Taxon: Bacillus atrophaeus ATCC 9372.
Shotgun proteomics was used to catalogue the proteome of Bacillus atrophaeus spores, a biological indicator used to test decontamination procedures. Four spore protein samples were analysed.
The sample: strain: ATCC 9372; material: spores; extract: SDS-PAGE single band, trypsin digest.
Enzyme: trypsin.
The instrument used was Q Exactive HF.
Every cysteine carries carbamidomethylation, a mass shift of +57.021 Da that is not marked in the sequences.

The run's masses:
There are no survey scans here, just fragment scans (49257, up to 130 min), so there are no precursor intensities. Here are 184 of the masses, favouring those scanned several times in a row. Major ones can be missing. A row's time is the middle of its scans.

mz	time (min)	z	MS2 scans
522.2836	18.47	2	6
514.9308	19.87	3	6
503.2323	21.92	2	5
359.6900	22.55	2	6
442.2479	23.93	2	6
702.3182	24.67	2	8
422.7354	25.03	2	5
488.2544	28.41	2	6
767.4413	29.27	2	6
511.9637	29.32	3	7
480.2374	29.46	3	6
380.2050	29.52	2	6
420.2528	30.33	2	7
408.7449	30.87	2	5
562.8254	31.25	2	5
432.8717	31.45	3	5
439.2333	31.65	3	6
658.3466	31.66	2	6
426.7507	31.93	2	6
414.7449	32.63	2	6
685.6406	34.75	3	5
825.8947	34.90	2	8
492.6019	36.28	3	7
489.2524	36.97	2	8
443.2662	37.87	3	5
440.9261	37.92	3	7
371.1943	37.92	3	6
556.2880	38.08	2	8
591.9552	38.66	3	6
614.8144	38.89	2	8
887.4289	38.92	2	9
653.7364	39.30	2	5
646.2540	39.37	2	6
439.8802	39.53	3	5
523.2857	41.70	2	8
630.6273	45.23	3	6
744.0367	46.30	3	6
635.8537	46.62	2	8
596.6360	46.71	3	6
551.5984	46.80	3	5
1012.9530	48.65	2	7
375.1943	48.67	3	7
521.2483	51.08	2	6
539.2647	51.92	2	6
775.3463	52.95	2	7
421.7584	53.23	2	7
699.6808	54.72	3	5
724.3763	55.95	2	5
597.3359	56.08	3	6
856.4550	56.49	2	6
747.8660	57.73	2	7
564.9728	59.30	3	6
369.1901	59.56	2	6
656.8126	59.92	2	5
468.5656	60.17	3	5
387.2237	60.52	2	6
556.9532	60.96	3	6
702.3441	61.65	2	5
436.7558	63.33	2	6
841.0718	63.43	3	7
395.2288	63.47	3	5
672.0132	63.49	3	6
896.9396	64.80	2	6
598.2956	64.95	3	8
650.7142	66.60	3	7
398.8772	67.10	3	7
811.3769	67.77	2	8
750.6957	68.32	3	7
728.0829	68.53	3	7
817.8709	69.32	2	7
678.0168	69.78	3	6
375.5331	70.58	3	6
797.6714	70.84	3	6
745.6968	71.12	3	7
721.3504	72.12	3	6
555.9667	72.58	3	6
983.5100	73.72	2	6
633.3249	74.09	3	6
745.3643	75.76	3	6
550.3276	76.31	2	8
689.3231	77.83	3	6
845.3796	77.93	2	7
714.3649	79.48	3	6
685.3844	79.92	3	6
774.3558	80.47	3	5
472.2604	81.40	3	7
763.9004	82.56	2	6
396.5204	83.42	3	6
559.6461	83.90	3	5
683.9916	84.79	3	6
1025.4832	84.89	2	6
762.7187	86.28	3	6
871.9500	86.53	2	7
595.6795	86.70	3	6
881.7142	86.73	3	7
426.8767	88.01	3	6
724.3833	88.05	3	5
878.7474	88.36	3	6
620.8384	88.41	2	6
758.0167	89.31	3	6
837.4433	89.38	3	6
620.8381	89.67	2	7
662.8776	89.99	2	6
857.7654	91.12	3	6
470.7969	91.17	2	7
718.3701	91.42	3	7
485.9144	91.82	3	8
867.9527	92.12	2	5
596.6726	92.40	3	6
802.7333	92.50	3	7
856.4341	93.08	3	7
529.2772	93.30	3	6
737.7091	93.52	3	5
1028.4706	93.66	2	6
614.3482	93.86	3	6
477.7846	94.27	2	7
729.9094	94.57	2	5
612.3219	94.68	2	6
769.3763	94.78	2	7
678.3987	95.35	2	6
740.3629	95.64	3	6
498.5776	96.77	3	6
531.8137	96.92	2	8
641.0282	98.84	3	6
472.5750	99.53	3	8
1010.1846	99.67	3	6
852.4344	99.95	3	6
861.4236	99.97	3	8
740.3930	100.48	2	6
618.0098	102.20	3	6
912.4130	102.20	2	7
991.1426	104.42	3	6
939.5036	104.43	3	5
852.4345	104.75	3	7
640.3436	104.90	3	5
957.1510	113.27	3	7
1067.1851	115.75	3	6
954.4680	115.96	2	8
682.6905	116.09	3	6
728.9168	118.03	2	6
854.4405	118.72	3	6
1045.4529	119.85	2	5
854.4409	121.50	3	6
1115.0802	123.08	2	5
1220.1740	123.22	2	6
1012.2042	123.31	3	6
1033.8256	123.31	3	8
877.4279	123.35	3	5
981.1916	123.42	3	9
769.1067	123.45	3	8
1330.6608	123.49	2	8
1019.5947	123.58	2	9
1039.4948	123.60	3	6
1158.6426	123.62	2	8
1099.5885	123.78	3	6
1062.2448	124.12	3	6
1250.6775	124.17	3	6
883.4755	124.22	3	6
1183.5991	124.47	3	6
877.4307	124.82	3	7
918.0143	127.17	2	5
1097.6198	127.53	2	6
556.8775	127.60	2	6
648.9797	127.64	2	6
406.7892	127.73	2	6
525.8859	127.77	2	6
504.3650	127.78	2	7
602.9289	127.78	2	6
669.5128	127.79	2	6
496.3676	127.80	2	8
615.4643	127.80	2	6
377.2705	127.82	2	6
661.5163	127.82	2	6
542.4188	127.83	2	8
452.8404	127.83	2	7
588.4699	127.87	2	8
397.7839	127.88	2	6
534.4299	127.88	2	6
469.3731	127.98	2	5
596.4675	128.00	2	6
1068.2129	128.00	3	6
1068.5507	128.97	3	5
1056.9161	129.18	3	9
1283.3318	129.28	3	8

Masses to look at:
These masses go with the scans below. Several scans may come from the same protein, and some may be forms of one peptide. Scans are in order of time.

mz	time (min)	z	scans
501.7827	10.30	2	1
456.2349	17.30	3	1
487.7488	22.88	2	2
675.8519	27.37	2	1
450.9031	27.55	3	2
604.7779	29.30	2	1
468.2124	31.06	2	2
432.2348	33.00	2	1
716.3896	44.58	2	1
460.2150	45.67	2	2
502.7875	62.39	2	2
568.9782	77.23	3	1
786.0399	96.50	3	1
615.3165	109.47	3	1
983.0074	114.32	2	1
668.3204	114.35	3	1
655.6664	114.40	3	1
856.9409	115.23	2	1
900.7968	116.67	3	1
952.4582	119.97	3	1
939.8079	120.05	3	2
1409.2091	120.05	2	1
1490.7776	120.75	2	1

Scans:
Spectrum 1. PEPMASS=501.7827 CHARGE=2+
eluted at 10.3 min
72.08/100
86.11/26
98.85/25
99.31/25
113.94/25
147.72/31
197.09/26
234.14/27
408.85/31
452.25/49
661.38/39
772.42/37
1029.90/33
Marked peaks:
ion	m/z
V immonium	72.08
b2-NH3	197.09
y2	234.14
y8++	452.25
y6	661.38
y7-NH3	772.42
Potential peptides:
- VNQGKLESK [90%]

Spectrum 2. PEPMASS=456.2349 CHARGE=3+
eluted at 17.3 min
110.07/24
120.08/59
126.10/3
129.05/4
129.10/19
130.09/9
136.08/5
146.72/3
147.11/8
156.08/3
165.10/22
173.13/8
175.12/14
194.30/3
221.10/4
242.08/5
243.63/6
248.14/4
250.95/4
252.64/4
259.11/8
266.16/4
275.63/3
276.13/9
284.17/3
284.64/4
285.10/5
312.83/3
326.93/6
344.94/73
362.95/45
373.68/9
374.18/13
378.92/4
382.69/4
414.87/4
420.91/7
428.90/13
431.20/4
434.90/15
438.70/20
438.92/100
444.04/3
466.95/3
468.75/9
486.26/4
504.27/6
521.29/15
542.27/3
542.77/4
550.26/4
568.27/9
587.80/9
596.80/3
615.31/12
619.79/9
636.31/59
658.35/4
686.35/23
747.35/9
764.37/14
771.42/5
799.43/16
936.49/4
Marked peaks:
ion	m/z
H immonium	110.07
y1-H2O	129.10
y1-NH3	130.09
y1	147.11
a2	173.13
y4-CH4SO++	252.64
y2-H2O	266.16
y2	284.17
y4++	284.64
y3	431.20
precursor-CH4SO+++	434.90
b8++	468.75
b4	486.26
b9++	542.27
b9++ isotope	542.77
y4-H2O	550.26
y4	568.27
b5	615.31
a6	658.35
b6	686.35
b7	799.43
b8	936.49
Potential peptides:
- SLREEALHM[+15.9949]HK [99%]

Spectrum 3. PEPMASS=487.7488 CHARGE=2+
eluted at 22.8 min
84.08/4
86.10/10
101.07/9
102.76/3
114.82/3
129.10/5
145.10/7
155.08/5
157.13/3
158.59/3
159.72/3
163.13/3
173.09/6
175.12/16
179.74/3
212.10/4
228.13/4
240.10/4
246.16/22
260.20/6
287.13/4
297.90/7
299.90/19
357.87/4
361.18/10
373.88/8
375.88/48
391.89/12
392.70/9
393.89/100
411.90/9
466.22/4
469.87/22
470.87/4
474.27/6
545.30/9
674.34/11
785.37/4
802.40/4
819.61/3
Marked peaks:
ion	m/z
L/I immonium	86.10
Q immonium	101.07
a2	145.10
b2-H2O	155.08
b2	173.09
y1	175.12
y2	246.16
y3	361.18
y7-H2O++	392.70
y4	474.27
y5	545.30
y6	674.34
y7	802.40
Potential peptides:
- ATQEAIDAR [99%]

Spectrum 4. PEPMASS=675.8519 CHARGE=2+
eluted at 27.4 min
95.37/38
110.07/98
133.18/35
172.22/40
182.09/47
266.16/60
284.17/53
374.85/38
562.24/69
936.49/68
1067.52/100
Marked peaks:
ion	m/z
H immonium	110.07
y2-H2O	266.16
y2	284.17
b8	936.49
b9	1067.52
Potential peptides:
- SLREEALHMHK [60%]

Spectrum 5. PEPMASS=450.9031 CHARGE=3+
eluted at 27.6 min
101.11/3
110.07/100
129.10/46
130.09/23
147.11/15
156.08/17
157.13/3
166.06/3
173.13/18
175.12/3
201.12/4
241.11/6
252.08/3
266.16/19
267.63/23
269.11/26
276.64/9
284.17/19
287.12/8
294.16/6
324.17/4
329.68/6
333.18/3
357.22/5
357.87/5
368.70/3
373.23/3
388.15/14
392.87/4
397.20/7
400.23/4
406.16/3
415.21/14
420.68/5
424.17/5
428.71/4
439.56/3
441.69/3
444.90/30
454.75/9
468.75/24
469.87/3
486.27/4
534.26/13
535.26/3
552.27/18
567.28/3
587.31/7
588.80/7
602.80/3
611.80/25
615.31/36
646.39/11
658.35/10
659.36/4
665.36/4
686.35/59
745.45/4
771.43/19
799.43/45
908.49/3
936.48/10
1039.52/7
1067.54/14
Compared with scan 2, the neutral mass is about 16.00 Da lighter. Shared peaks include that scan's b4, b5, b6, b7, b8, b8++, y1 and y2. Moved by the same mass, divided by the ion's charge: that scan's b9++ to 534.26, y3 to 415.21, y4 to 552.27, y4++ to 276.64.
Marked peaks:
ion	m/z
K immonium	101.11
H immonium	110.07
y1-H2O	129.10
y1-NH3	130.09
y1	147.11
a2	173.13
b2	201.12
int HM-CO	241.11
y2-H2O	266.16
int HM	269.11
y4++	276.64
y2	284.17
y5++	333.18
b3	357.22
y6++	368.70
y3-H2O	397.20
int HMH	406.16
y3	415.21
precursor-H2O+++	444.90
b8++	468.75
b4	486.27
b9++	534.26
y4	552.27
y9-NH3++	567.28
a5	587.31
b10++	602.80
b5	615.31
a6	658.35
y5	665.36
b6	686.35
a7	771.43
b7	799.43
a8	908.49
b8	936.48
b9	1067.54
Potential peptides:
- SLREEALHMHK [99%]

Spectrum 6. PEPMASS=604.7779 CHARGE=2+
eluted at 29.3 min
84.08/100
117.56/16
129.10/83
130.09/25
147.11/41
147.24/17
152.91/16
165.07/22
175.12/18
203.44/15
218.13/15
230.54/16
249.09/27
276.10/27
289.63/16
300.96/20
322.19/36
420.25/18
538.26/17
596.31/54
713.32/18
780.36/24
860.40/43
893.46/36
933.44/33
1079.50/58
Marked peaks:
ion	m/z
K-NH3 immonium	84.08
y1-H2O	129.10
y1-NH3	130.09
y1	147.11
b2	276.10
y8	933.44
Potential peptides:
- M[+15.9949]QTVDNEDIK [60%]

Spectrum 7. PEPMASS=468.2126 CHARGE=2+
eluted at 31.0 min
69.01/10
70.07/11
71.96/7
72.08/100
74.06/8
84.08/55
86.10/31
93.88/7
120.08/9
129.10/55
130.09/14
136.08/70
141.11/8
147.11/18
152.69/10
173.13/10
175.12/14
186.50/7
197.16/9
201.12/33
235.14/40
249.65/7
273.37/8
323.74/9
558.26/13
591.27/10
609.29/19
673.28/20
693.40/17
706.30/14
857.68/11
Marked peaks:
ion	m/z
V immonium	72.08
T immonium	74.06
K-NH3 immonium	84.08
y1-H2O	129.10
y1-NH3	130.09
Y immonium	136.08
y1	147.11
a2	235.14
y4	558.26
y5-CH4SO	609.29
y5	673.28
Potential peptides:
- VYDYTM[+15.9949]K [98%]

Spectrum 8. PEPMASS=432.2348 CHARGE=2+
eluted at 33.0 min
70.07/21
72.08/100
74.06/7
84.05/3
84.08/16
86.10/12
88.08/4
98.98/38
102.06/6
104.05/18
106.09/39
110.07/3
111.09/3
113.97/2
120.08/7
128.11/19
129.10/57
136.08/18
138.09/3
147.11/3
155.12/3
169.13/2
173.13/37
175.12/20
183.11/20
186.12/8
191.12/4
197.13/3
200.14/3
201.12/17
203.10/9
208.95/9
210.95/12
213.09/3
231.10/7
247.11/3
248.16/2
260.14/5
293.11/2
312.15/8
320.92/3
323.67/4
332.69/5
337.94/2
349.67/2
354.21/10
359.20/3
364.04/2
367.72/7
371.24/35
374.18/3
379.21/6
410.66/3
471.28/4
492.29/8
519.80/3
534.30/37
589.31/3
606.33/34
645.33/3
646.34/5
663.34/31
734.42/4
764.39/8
Marked peaks:
ion	m/z
P immonium	70.07
V immonium	72.08
T immonium	74.06
E-H2O immonium	84.05
E immonium	102.06
Y immonium	136.08
int PV-CO	169.13
a2	173.13
y1	175.12
b2-H2O	183.11
int PV	197.13
b2	201.12
int TE-CO	203.10
int TE-H2O	213.09
int TE	231.10
int EY	293.11
b3-H2O	312.15
y3-NH3	354.21
y3	371.24
y6-NH3++	374.18
y4	534.30
y5-H2O	645.33
y5	663.34
y6	764.39
Potential peptides:
- VTEYPVR [99%]

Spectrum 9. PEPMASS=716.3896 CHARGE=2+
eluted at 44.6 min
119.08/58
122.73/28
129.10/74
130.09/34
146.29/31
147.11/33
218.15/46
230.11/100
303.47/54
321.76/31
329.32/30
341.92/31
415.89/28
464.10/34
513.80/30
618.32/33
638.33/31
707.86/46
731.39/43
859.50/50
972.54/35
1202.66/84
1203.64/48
Marked peaks:
ion	m/z
y1-H2O	129.10
y1-NH3	130.09
y1	147.11
y2	218.15
b2	230.11
precursor-NH3++	707.86
y7	731.39
y8	859.50
y11	1202.66
Potential peptides:
- TQTEIKIAEAEAK [90%]

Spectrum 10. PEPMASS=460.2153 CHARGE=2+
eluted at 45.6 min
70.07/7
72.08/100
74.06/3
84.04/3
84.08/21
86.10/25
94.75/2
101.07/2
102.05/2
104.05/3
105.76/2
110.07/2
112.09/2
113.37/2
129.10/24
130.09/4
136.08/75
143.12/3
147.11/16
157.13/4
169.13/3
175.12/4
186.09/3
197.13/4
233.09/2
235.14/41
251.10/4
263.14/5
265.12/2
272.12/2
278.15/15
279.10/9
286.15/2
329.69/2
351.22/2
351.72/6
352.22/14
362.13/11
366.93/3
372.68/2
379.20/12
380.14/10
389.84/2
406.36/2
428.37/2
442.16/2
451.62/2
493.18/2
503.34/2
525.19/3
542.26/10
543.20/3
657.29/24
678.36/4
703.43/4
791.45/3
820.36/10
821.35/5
Compared with scan 7, this peptide measures about 15.99 Da lighter. Shared peaks include that scan's y1. Shifted by that mass: that scan's y4 to 542.26, y5 to 657.29.
Marked peaks:
ion	m/z
V immonium	72.08
T immonium	74.06
K-NH3 immonium	84.08
M immonium	104.05
y1-H2O	129.10
y1-NH3	130.09
Y immonium	136.08
y1	147.11
int TM	233.09
a2	235.14
int YD-CO	251.10
b2	263.14
int YT	265.12
y2	278.15
int YD	279.10
int DYT-H2O	362.13
y3	379.20
int DYT	380.14
y4	542.26
y5	657.29
y6	820.36
Potential peptides:
- VYDYTMK [99%]

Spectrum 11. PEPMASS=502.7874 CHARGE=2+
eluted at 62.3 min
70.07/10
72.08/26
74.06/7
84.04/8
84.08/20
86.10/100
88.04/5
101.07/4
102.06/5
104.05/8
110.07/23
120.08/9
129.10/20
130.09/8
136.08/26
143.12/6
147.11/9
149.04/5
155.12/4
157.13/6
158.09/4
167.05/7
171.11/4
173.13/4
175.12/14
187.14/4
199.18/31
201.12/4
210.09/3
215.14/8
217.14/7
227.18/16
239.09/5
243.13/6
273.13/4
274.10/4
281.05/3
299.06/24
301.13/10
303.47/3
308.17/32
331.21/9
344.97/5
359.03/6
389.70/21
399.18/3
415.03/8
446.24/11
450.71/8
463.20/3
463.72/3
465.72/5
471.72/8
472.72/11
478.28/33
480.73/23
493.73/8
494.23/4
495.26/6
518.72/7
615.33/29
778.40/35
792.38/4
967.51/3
Marked peaks:
ion	m/z
V immonium	72.08
L/I immonium	86.10
H immonium	110.07
F immonium	120.08
Y immonium	136.08
y1-NH3	158.09
y1	175.12
a2	199.18
b2	227.18
int YH-CO	273.13
int YH	301.13
y5++	308.17
y3	331.21
y6++	389.70
y7++	446.24
y4	478.28
y5	615.33
y6	778.40
Potential peptides:
- LLYHFGVR [99%]

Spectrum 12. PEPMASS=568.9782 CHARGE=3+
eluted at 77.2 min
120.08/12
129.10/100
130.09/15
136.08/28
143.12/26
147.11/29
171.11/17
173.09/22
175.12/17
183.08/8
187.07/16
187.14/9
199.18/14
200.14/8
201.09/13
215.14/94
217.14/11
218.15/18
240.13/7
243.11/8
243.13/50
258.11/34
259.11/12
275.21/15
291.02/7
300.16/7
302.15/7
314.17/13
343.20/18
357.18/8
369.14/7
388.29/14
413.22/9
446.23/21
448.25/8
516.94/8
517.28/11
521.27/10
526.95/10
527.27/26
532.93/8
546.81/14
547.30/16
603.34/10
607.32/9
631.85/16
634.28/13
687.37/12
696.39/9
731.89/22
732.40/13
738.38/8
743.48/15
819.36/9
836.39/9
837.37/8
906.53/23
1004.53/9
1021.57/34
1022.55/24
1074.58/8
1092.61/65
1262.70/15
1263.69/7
Marked peaks:
ion	m/z
y1-H2O	129.10
y1-NH3	130.09
Y immonium	136.08
int GI-CO	143.12
y1	147.11
int GI	171.11
int EA-CO	173.09
int EA-H2O	183.08
int EG	187.07
int EA	201.09
a2	215.14
int NQ	243.11
b2	243.13
int AEG	258.11
y2	275.21
int EGI	300.16
b3	314.17
int GIAD	357.18
y3	388.29
y9++	546.81
y10++	603.34
y11++	631.85
y12-H2O++	687.37
y12++	696.39
y13++	731.89
y6	743.48
y7	906.53
y8-NH3	1004.53
y8	1021.57
y9-H2O	1074.58
y9	1092.61
y11	1262.70
Potential peptides:
- IEAEGIADYNQIIKK [99%]

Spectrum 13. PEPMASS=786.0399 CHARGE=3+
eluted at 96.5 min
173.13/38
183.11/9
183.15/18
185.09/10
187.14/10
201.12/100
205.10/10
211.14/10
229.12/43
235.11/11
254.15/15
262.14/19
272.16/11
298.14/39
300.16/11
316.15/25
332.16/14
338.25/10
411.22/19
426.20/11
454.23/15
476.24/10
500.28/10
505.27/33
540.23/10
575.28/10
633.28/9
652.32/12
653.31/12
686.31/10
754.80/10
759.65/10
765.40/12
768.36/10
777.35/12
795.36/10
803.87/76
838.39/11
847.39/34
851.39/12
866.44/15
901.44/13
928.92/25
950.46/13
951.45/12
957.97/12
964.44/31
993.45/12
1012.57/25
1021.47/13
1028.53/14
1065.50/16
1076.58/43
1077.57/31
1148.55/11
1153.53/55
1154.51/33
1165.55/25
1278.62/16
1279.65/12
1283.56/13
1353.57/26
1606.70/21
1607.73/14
Marked peaks:
ion	m/z
int SP	185.09
a2	201.12
b2	229.12
int AY	235.11
int PGV	254.15
y2	262.14
int SLA	272.16
b3-H2O	298.14
int VAE	300.16
b3	316.15
b4-H2O	411.22
int PGVAE	454.23
y4	540.23
y5	653.31
y14-NH3++	795.36
y14++	803.87
y15-H2O++	838.39
y15++	847.39
y16++	928.92
y17++	964.44
y9	1153.53
Potential peptides:
- DLSLAYSPGVAEPCKDIYDDK [99%]
Probably mixed in: ITAEAHNNVSQLPLTLM[+15.9949]PFNK [z=3] - y4 505.27, y5 652.32, b8 851.39, y7 866.44, y9 1076.58, b11 1165.55

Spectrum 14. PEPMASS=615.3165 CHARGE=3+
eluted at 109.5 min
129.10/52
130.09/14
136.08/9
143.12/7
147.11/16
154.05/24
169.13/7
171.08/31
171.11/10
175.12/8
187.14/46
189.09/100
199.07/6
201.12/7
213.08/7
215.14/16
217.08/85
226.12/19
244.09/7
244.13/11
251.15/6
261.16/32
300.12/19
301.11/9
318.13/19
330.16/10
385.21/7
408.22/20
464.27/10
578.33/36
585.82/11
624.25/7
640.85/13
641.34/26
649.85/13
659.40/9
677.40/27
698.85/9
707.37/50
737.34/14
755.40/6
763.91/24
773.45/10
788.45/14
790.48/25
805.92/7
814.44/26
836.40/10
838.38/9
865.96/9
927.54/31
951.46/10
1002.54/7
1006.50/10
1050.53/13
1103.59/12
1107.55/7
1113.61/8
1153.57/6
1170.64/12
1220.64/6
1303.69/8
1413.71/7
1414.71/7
Marked peaks:
ion	m/z
y1-H2O	129.10
y1-NH3	130.09
int GL-CO	143.12
y1	147.11
int GL	171.11
int TL-CO	187.14
a2	189.09
b2-H2O	199.07
int TL	215.14
b2	217.08
int DQ	244.09
y2-NH3	244.13
int HL	251.15
y2	261.16
b3-H2O	300.12
int DQG	301.11
b3	318.13
int TLD	330.16
y3	408.22
y8++	464.27
y5	578.33
y10++	585.82
y11-NH3++	641.34
y11++	649.85
y6	677.40
y12-NH3++	698.85
y12++	707.37
y13++	763.91
y7-NH3	773.45
y7	790.48
y14-NH3++	805.92
y14++	814.44
y8	927.54
y9	1113.61
y10	1170.64
y12	1413.71
y12 isotope	1414.71
Potential peptides:
- SETLDQGWHLVGLFNK [99%]

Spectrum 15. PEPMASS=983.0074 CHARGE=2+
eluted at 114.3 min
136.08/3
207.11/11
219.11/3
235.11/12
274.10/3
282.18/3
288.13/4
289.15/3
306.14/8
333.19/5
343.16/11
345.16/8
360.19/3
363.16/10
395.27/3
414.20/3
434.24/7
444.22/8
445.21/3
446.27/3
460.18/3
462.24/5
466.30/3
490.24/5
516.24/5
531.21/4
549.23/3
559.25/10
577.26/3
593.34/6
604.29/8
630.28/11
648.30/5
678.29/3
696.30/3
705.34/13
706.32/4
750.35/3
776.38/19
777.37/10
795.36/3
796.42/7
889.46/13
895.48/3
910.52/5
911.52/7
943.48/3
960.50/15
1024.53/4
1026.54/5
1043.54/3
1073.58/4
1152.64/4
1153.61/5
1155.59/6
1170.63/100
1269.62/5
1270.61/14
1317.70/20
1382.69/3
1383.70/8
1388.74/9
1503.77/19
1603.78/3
Marked peaks:
ion	m/z
a2	207.11
int FA	219.11
b2	235.11
int PIA	282.18
b3-H2O	288.13
b3	306.14
int AGVD	343.16
b4-H2O	345.16
b4	363.16
int PIAL	395.27
b5-H2O	444.22
int PIALA	466.30
b6-H2O	559.25
b6	577.26
y5	604.29
b7-H2O	630.28
b7	648.30
y6	705.34
y7	776.38
b8	795.36
y8	889.46
y9	960.50
y10	1073.58
y11-NH3	1153.61
y11	1170.63
y12	1317.70
y13	1388.74
y14	1503.77
Potential peptides:
- SFAGVDAFPIALATNDVEK [90%]
Probably mixed in: TGDSGYIDEDGFIFITGR [z=2] - b3 274.10, y3 333.19, y4 446.27, y5 593.34, y12 1382.69

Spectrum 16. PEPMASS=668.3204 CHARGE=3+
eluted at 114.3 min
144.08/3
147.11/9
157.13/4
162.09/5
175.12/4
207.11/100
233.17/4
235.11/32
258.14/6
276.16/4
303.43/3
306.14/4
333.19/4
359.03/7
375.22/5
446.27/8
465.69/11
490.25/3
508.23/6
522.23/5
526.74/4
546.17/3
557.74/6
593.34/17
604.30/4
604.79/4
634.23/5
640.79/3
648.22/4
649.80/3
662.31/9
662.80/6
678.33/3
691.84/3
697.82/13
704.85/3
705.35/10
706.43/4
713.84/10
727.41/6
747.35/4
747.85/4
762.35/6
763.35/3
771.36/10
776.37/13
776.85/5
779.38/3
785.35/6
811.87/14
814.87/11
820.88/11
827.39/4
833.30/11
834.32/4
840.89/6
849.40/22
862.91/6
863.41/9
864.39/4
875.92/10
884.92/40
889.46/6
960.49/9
Marked peaks: no assignments
Potential peptides: unidentified

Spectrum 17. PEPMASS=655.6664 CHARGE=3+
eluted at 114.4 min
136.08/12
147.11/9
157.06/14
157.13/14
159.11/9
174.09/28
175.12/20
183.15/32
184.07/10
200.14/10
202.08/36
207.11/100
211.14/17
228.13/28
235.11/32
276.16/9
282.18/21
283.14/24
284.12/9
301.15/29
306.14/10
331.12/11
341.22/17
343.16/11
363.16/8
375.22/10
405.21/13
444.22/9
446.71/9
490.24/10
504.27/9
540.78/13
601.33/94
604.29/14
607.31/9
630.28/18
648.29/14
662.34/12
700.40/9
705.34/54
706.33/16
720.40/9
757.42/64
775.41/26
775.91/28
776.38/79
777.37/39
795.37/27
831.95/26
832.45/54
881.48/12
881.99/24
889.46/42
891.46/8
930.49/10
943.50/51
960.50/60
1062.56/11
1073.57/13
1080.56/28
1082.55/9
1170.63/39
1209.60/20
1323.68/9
Same neutral mass as scan 15, in a different charge state and at about the same time. Recurring here: scan 15's b8, y5, y6, y7, y8, y9, y10 and y11.
Marked peaks:
ion	m/z
y1	147.11
a2	207.11
int AGV	228.13
b2	235.11
y2	276.16
int PIA	282.18
b3	306.14
int TND	331.12
int AGVD	343.16
b4	363.16
y3	375.22
b5-H2O	444.22
y4	490.24
y5	604.29
b7-H2O	630.28
b7	648.29
y6	705.34
y7	776.38
b8	795.37
y8	889.46
y18-H2O++	930.49
y9	960.50
y10	1073.57
y11	1170.63
Potential peptides:
- SFAGVDAFPIALATNDVEK [90%]
Probably mixed in: NSVLNLLEHWGVPVTER [z=3] - y1 175.12, b2 202.08, y3 405.21, y4 504.27, y5 601.33, y6 700.40, y7 757.42, y8 943.50, y9 1080.56, y10 1209.60

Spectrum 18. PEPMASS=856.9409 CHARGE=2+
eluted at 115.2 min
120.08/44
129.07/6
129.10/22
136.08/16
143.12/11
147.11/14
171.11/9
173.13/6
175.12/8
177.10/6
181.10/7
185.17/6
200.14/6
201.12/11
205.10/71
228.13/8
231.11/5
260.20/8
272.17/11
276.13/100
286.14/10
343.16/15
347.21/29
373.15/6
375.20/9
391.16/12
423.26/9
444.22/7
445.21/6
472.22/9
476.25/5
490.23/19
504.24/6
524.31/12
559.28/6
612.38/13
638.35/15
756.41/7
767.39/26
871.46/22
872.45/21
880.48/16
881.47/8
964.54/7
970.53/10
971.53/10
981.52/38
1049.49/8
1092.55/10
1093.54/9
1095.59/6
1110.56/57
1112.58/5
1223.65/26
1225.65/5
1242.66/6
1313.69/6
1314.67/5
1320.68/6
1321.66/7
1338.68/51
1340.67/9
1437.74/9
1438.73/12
Marked peaks:
ion	m/z
F immonium	120.08
int GA	129.07
y1-H2O	129.10
Y immonium	136.08
int AV-CO	143.12
y1	147.11
int AV	171.11
a2	177.10
b2	205.10
int GAV	228.13
y2	260.20
b3	276.13
int AVD	286.14
int GAVD	343.16
a4	347.21
b4	375.20
y3	423.26
b5-H2O	472.22
b5	490.23
y4	524.31
y5	638.35
y6	767.39
y7	880.48
y8	981.52
y9-H2O	1092.55
y9-NH3	1093.54
y9	1110.56
y10	1223.65
y11-H2O	1320.68
y11-NH3	1321.66
y11	1338.68
y12	1437.74
Potential peptides:
- FGAVDIETIENTYLK [99%]

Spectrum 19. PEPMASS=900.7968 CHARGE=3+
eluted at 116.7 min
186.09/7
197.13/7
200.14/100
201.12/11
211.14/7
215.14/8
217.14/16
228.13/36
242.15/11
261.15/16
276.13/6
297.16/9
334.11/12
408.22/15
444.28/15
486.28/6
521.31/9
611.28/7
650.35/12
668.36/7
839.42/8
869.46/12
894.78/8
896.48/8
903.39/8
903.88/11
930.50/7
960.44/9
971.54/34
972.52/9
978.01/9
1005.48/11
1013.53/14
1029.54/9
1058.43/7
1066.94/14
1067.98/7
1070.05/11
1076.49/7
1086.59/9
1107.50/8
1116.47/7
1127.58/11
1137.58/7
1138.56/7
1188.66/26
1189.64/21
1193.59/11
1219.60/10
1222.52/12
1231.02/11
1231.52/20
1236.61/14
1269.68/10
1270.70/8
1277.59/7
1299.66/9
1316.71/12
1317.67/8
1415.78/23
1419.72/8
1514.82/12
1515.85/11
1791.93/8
Marked peaks:
ion	m/z
a2	200.14
int IS	201.12
b2	228.13
y2	261.15
b3-H2O	297.16
int SMD	334.11
y3	408.22
y4	521.31
y5	650.35
int PDKVVE	668.36
precursor-NH3+++	894.78
y15++	896.48
y16++	978.01
y17++	1013.53
y18++	1070.05
y19++	1127.58
b20-H2O++	1137.58
y10	1188.66
y21++	1236.61
y11	1316.71
y12	1415.78
y15	1791.93
Potential peptides:
- NISMDIAYNYVVQPDKVVELFNK picked at isotope +1 [99%]

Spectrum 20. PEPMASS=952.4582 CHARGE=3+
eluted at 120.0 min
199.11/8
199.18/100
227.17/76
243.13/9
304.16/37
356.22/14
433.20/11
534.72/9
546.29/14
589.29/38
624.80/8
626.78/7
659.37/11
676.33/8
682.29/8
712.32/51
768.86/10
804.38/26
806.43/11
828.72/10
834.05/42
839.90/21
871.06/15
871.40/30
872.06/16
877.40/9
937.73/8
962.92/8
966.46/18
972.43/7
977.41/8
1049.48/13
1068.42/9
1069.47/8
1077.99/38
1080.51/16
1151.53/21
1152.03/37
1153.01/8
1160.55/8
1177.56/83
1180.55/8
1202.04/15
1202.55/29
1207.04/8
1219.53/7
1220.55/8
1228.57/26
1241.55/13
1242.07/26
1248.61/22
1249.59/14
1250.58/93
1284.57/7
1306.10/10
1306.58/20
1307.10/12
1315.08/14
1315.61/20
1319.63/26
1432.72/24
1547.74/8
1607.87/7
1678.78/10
Marked peaks:
ion	m/z
int PT	199.11
a2	199.18
b2	227.17
int LE	243.13
y2	304.16
b3	356.22
y3	433.20
y4	546.29
y9++	589.29
y10++	624.80
y5	659.37
y6	806.43
y22+++	834.05
y16-NH3++	962.92
y7	966.46
y18++	1049.48
y19-NH3++	1069.47
y19++	1077.99
y8	1080.51
y20++	1151.53
y20++ isotope	1152.03
y9-NH3	1160.55
y9	1177.56
y21++	1202.04
y21++ isotope	1202.55
y22-H2O++	1241.55
y22-NH3++	1242.07
y10	1248.61
y22++	1250.58
y23-H2O++	1306.10
y23-NH3++	1306.58
y23++	1315.08
y11	1319.63
y12	1432.72
y13	1547.74
b16	1678.78
Potential peptides:
- LLEPTFGGVNLEDIAAPNCFIIEER with a calcium ion in place of two protons (+37.947 Da); the site is not settled [90%]

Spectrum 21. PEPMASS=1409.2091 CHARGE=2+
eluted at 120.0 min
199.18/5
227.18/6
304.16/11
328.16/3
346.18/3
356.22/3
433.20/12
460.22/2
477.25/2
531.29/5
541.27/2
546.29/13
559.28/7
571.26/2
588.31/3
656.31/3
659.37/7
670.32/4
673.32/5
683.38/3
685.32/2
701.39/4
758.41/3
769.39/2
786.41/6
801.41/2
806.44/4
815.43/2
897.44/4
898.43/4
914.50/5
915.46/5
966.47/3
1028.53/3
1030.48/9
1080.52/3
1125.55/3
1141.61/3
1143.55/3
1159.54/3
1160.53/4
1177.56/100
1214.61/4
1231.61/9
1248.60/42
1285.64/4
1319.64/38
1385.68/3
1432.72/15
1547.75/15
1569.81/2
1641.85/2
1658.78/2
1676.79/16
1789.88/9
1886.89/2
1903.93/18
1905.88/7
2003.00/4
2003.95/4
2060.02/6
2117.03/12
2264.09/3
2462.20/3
Relative to scan 20, the neutral mass is about 37.95 Da lighter. Recurring here: scan 20's y6, y7, y8, y9, y10, y11, y12 and y13. Moved by the same mass, divided by the ion's charge: that scan's y22++ to 1231.61.
Marked peaks:
ion	m/z
a2	199.18
b2	227.18
y2	304.16
int GGVN	328.16
int PTF	346.18
b3	356.22
y3	433.20
int PTFGG	460.22
y4	546.29
int PTFGGV	559.28
y5	659.37
b6-H2O	683.38
b6	701.39
b7	758.41
y6	806.44
b8	815.43
b9	914.50
y7	966.47
b10	1028.53
y8	1080.52
b11	1141.61
y9-H2O	1159.54
y9-NH3	1160.53
y9	1177.56
y22++	1231.61
y10	1248.60
y11	1319.64
b13	1385.68
y12	1432.72
y13	1547.75
b15	1569.81
y14-H2O	1658.78
y14	1676.79
y15	1789.88
y16-NH3	1886.89
y16	1903.93
y17	2003.00
y18	2060.02
y19	2117.03
y20	2264.09
y22	2462.20
Potential peptides:
- LLEPTFGGVNLEDIAAPNCFIIEER [99%]

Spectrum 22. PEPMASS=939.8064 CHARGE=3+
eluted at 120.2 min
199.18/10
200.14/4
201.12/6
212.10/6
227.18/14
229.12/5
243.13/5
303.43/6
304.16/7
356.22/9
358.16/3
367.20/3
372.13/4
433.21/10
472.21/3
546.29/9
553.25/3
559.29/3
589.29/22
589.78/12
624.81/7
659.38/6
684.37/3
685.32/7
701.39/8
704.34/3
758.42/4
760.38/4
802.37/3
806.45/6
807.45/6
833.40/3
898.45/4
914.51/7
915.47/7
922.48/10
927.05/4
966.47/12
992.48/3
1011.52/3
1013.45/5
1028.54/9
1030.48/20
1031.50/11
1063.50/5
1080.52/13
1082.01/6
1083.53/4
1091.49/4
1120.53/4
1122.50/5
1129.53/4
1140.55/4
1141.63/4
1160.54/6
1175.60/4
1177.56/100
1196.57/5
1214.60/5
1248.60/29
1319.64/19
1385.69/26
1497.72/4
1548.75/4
Same neutral mass as scan 21, in a different charge state and at about the same time. The peaks in common include scan 21's y4, y5, y6, y7, y8, y9, y10 and y11.
Marked peaks:
ion	m/z
a2	199.18
int DI-CO	201.12
int PN	212.10
b2	227.18
int DI	229.12
int LE	243.13
y2	304.16
b3	356.22
int PNC	372.13
y3	433.21
y4	546.29
int PTFGGV	559.29
y9++	589.29
y10++	624.81
y5	659.38
b6	701.39
b7	758.42
y6	806.45
y6 isotope	807.45
b9	914.51
y7	966.47
b10-NH3	1011.52
b10	1028.54
y8-NH3	1063.50
y8	1080.52
b11	1141.63
y9-NH3	1160.54
y9	1177.56
y10	1248.60
y11	1319.64
b13	1385.69
Potential peptides:
- LLEPTFGGVNLEDIAAPNCFIIEER [99%]

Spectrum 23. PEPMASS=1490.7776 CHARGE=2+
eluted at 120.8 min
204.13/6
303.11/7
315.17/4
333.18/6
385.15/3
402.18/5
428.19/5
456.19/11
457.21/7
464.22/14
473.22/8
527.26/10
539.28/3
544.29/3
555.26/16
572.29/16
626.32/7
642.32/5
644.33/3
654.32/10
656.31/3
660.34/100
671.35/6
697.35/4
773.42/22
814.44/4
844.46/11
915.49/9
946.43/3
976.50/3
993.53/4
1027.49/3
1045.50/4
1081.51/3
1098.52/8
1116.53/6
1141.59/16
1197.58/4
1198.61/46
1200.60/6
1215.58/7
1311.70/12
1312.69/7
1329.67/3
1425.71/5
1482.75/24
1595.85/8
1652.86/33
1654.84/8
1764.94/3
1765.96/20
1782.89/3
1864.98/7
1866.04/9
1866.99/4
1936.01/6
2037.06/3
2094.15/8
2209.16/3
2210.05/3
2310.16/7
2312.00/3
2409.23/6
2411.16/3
Marked peaks:
ion	m/z
y2	204.13
b3	303.11
y3-H2O	315.17
y3	333.18
b4-NH3	385.15
b4	402.18
b5-NH3	456.19
int PVME	457.21
y4	464.22
b5	473.22
a6	544.29
b6-NH3	555.26
b6	572.29
y6-H2O	642.32
b7-NH3	654.32
y6	660.34
b7	671.35
y7	773.42
y8	844.46
y9	915.49
b11-H2O	1027.49
b11	1045.50
b12-H2O	1098.52
b12	1116.53
y11	1141.59
b13-H2O	1197.58
y12	1198.61
b13	1215.58
y13	1311.70
y14	1425.71
y15	1482.75
y16	1595.85
y17	1652.86
b19-H2O	1764.94
y18	1765.96
y19	1864.98
y21	2037.06
y23	2209.16
y24	2310.16
y25	2409.23
Potential peptides:
- GNMVAVVTDGTAVLGLGNIGPEAALPVMEGK [99%]

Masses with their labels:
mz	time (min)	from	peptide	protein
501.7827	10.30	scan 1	VNQGKLESK	NADP-dependent malic enzyme (Conversion of malate into pyruvate) (A0ABN3ZC88)
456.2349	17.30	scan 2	SLREEALHM[+15.9949]HK	NADP-dependent malic enzyme (Conversion of malate into pyruvate) (A0ABN3ZC88)
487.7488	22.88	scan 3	ATQEAIDAR	Band 7 domain-containing protein (A0ABM5LX77)
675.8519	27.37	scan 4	SLREEALHMHK (uncertain)	NADP-dependent malic enzyme (Conversion of malate into pyruvate) (A0ABN3ZC88), if the peptide is right
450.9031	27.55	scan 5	SLREEALHMHK	NADP-dependent malic enzyme (Conversion of malate into pyruvate) (A0ABN3ZC88)
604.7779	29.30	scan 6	M[+15.9949]QTVDNEDIK (uncertain)	Band 7 domain-containing protein (A0ABM5LX77), if the peptide is right
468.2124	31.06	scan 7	VYDYTM[+15.9949]K	NADP-dependent malic enzyme (Conversion of malate into pyruvate) (A0ABN3ZC88)
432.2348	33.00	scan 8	VTEYPVR	Band 7 domain-containing protein (A0ABM5LX77)
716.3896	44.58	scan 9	TQTEIKIAEAEAK	Band 7 domain-containing protein (A0ABM5LX77)
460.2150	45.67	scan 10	VYDYTMK	NADP-dependent malic enzyme (Conversion of malate into pyruvate) (A0ABN3ZC88)
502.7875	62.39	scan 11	LLYHFGVR	NADP-dependent malic enzyme (Conversion of malate into pyruvate) (A0ABN3ZC88)
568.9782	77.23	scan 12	IEAEGIADYNQIIKK	Band 7 domain-containing protein (A0ABM5LX77)
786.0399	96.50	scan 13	DLSLAYSPGVAEPCKDIYDDK	NADP-dependent malic enzyme (Conversion of malate into pyruvate) (A0ABN3ZC88)
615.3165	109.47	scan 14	SETLDQGWHLVGLFNK	Band 7 domain-containing protein (A0ABM5LX77)
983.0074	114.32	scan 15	SFAGVDAFPIALATNDVEK	NADP-dependent malic enzyme (Conversion of malate into pyruvate) (A0ABN3ZC88)
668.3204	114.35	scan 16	not assigned	-
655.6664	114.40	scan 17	SFAGVDAFPIALATNDVEK	NADP-dependent malic enzyme (Conversion of malate into pyruvate) (A0ABN3ZC88)
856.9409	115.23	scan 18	FGAVDIETIENTYLK	Band 7 domain-containing protein (A0ABM5LX77)
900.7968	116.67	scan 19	NISMDIAYNYVVQPDKVVELFNK picked at isotope +1	Band 7 domain-containing protein (A0ABM5LX77)
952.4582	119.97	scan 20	LLEPTFGGVNLEDIAAPNCFIIEER with a calcium ion in place of two protons (+37.947 Da); the site is not settled	NADP-dependent malic enzyme (Conversion of malate into pyruvate) (A0ABN3ZC88)
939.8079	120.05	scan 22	LLEPTFGGVNLEDIAAPNCFIIEER	NADP-dependent malic enzyme (Conversion of malate into pyruvate) (A0ABN3ZC88)
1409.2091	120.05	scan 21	LLEPTFGGVNLEDIAAPNCFIIEER	NADP-dependent malic enzyme (Conversion of malate into pyruvate) (A0ABN3ZC88)
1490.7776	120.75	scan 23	GNMVAVVTDGTAVLGLGNIGPEAALPVMEGK	NADP-dependent malic enzyme (Conversion of malate into pyruvate) (A0ABN3ZC88)

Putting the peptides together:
- Scans 1, 2, 5, 7, 10, 11, 13, 15, 17, 20, 21, 22 and 23: 8 peptides of NADP-dependent malic enzyme (Conversion of malate into pyruvate) (BATR1942_12395, A0ABN3ZC88). These scans cover residues 2-21, 31-51, 54-91, 97-115, 122-146 and 202-209 of its 410 residues. Scan 4 may belong here too.
- Scans 3, 8, 9, 12, 14, 18 and 19: 7 peptides of Band 7 domain-containing protein (BATR1942_06930, A0ABM5LX77). These scans cover residues 53-75, 93-130, 189-197, 207-219 and 223-237 of its 277 residues. Scan 6 may belong here too.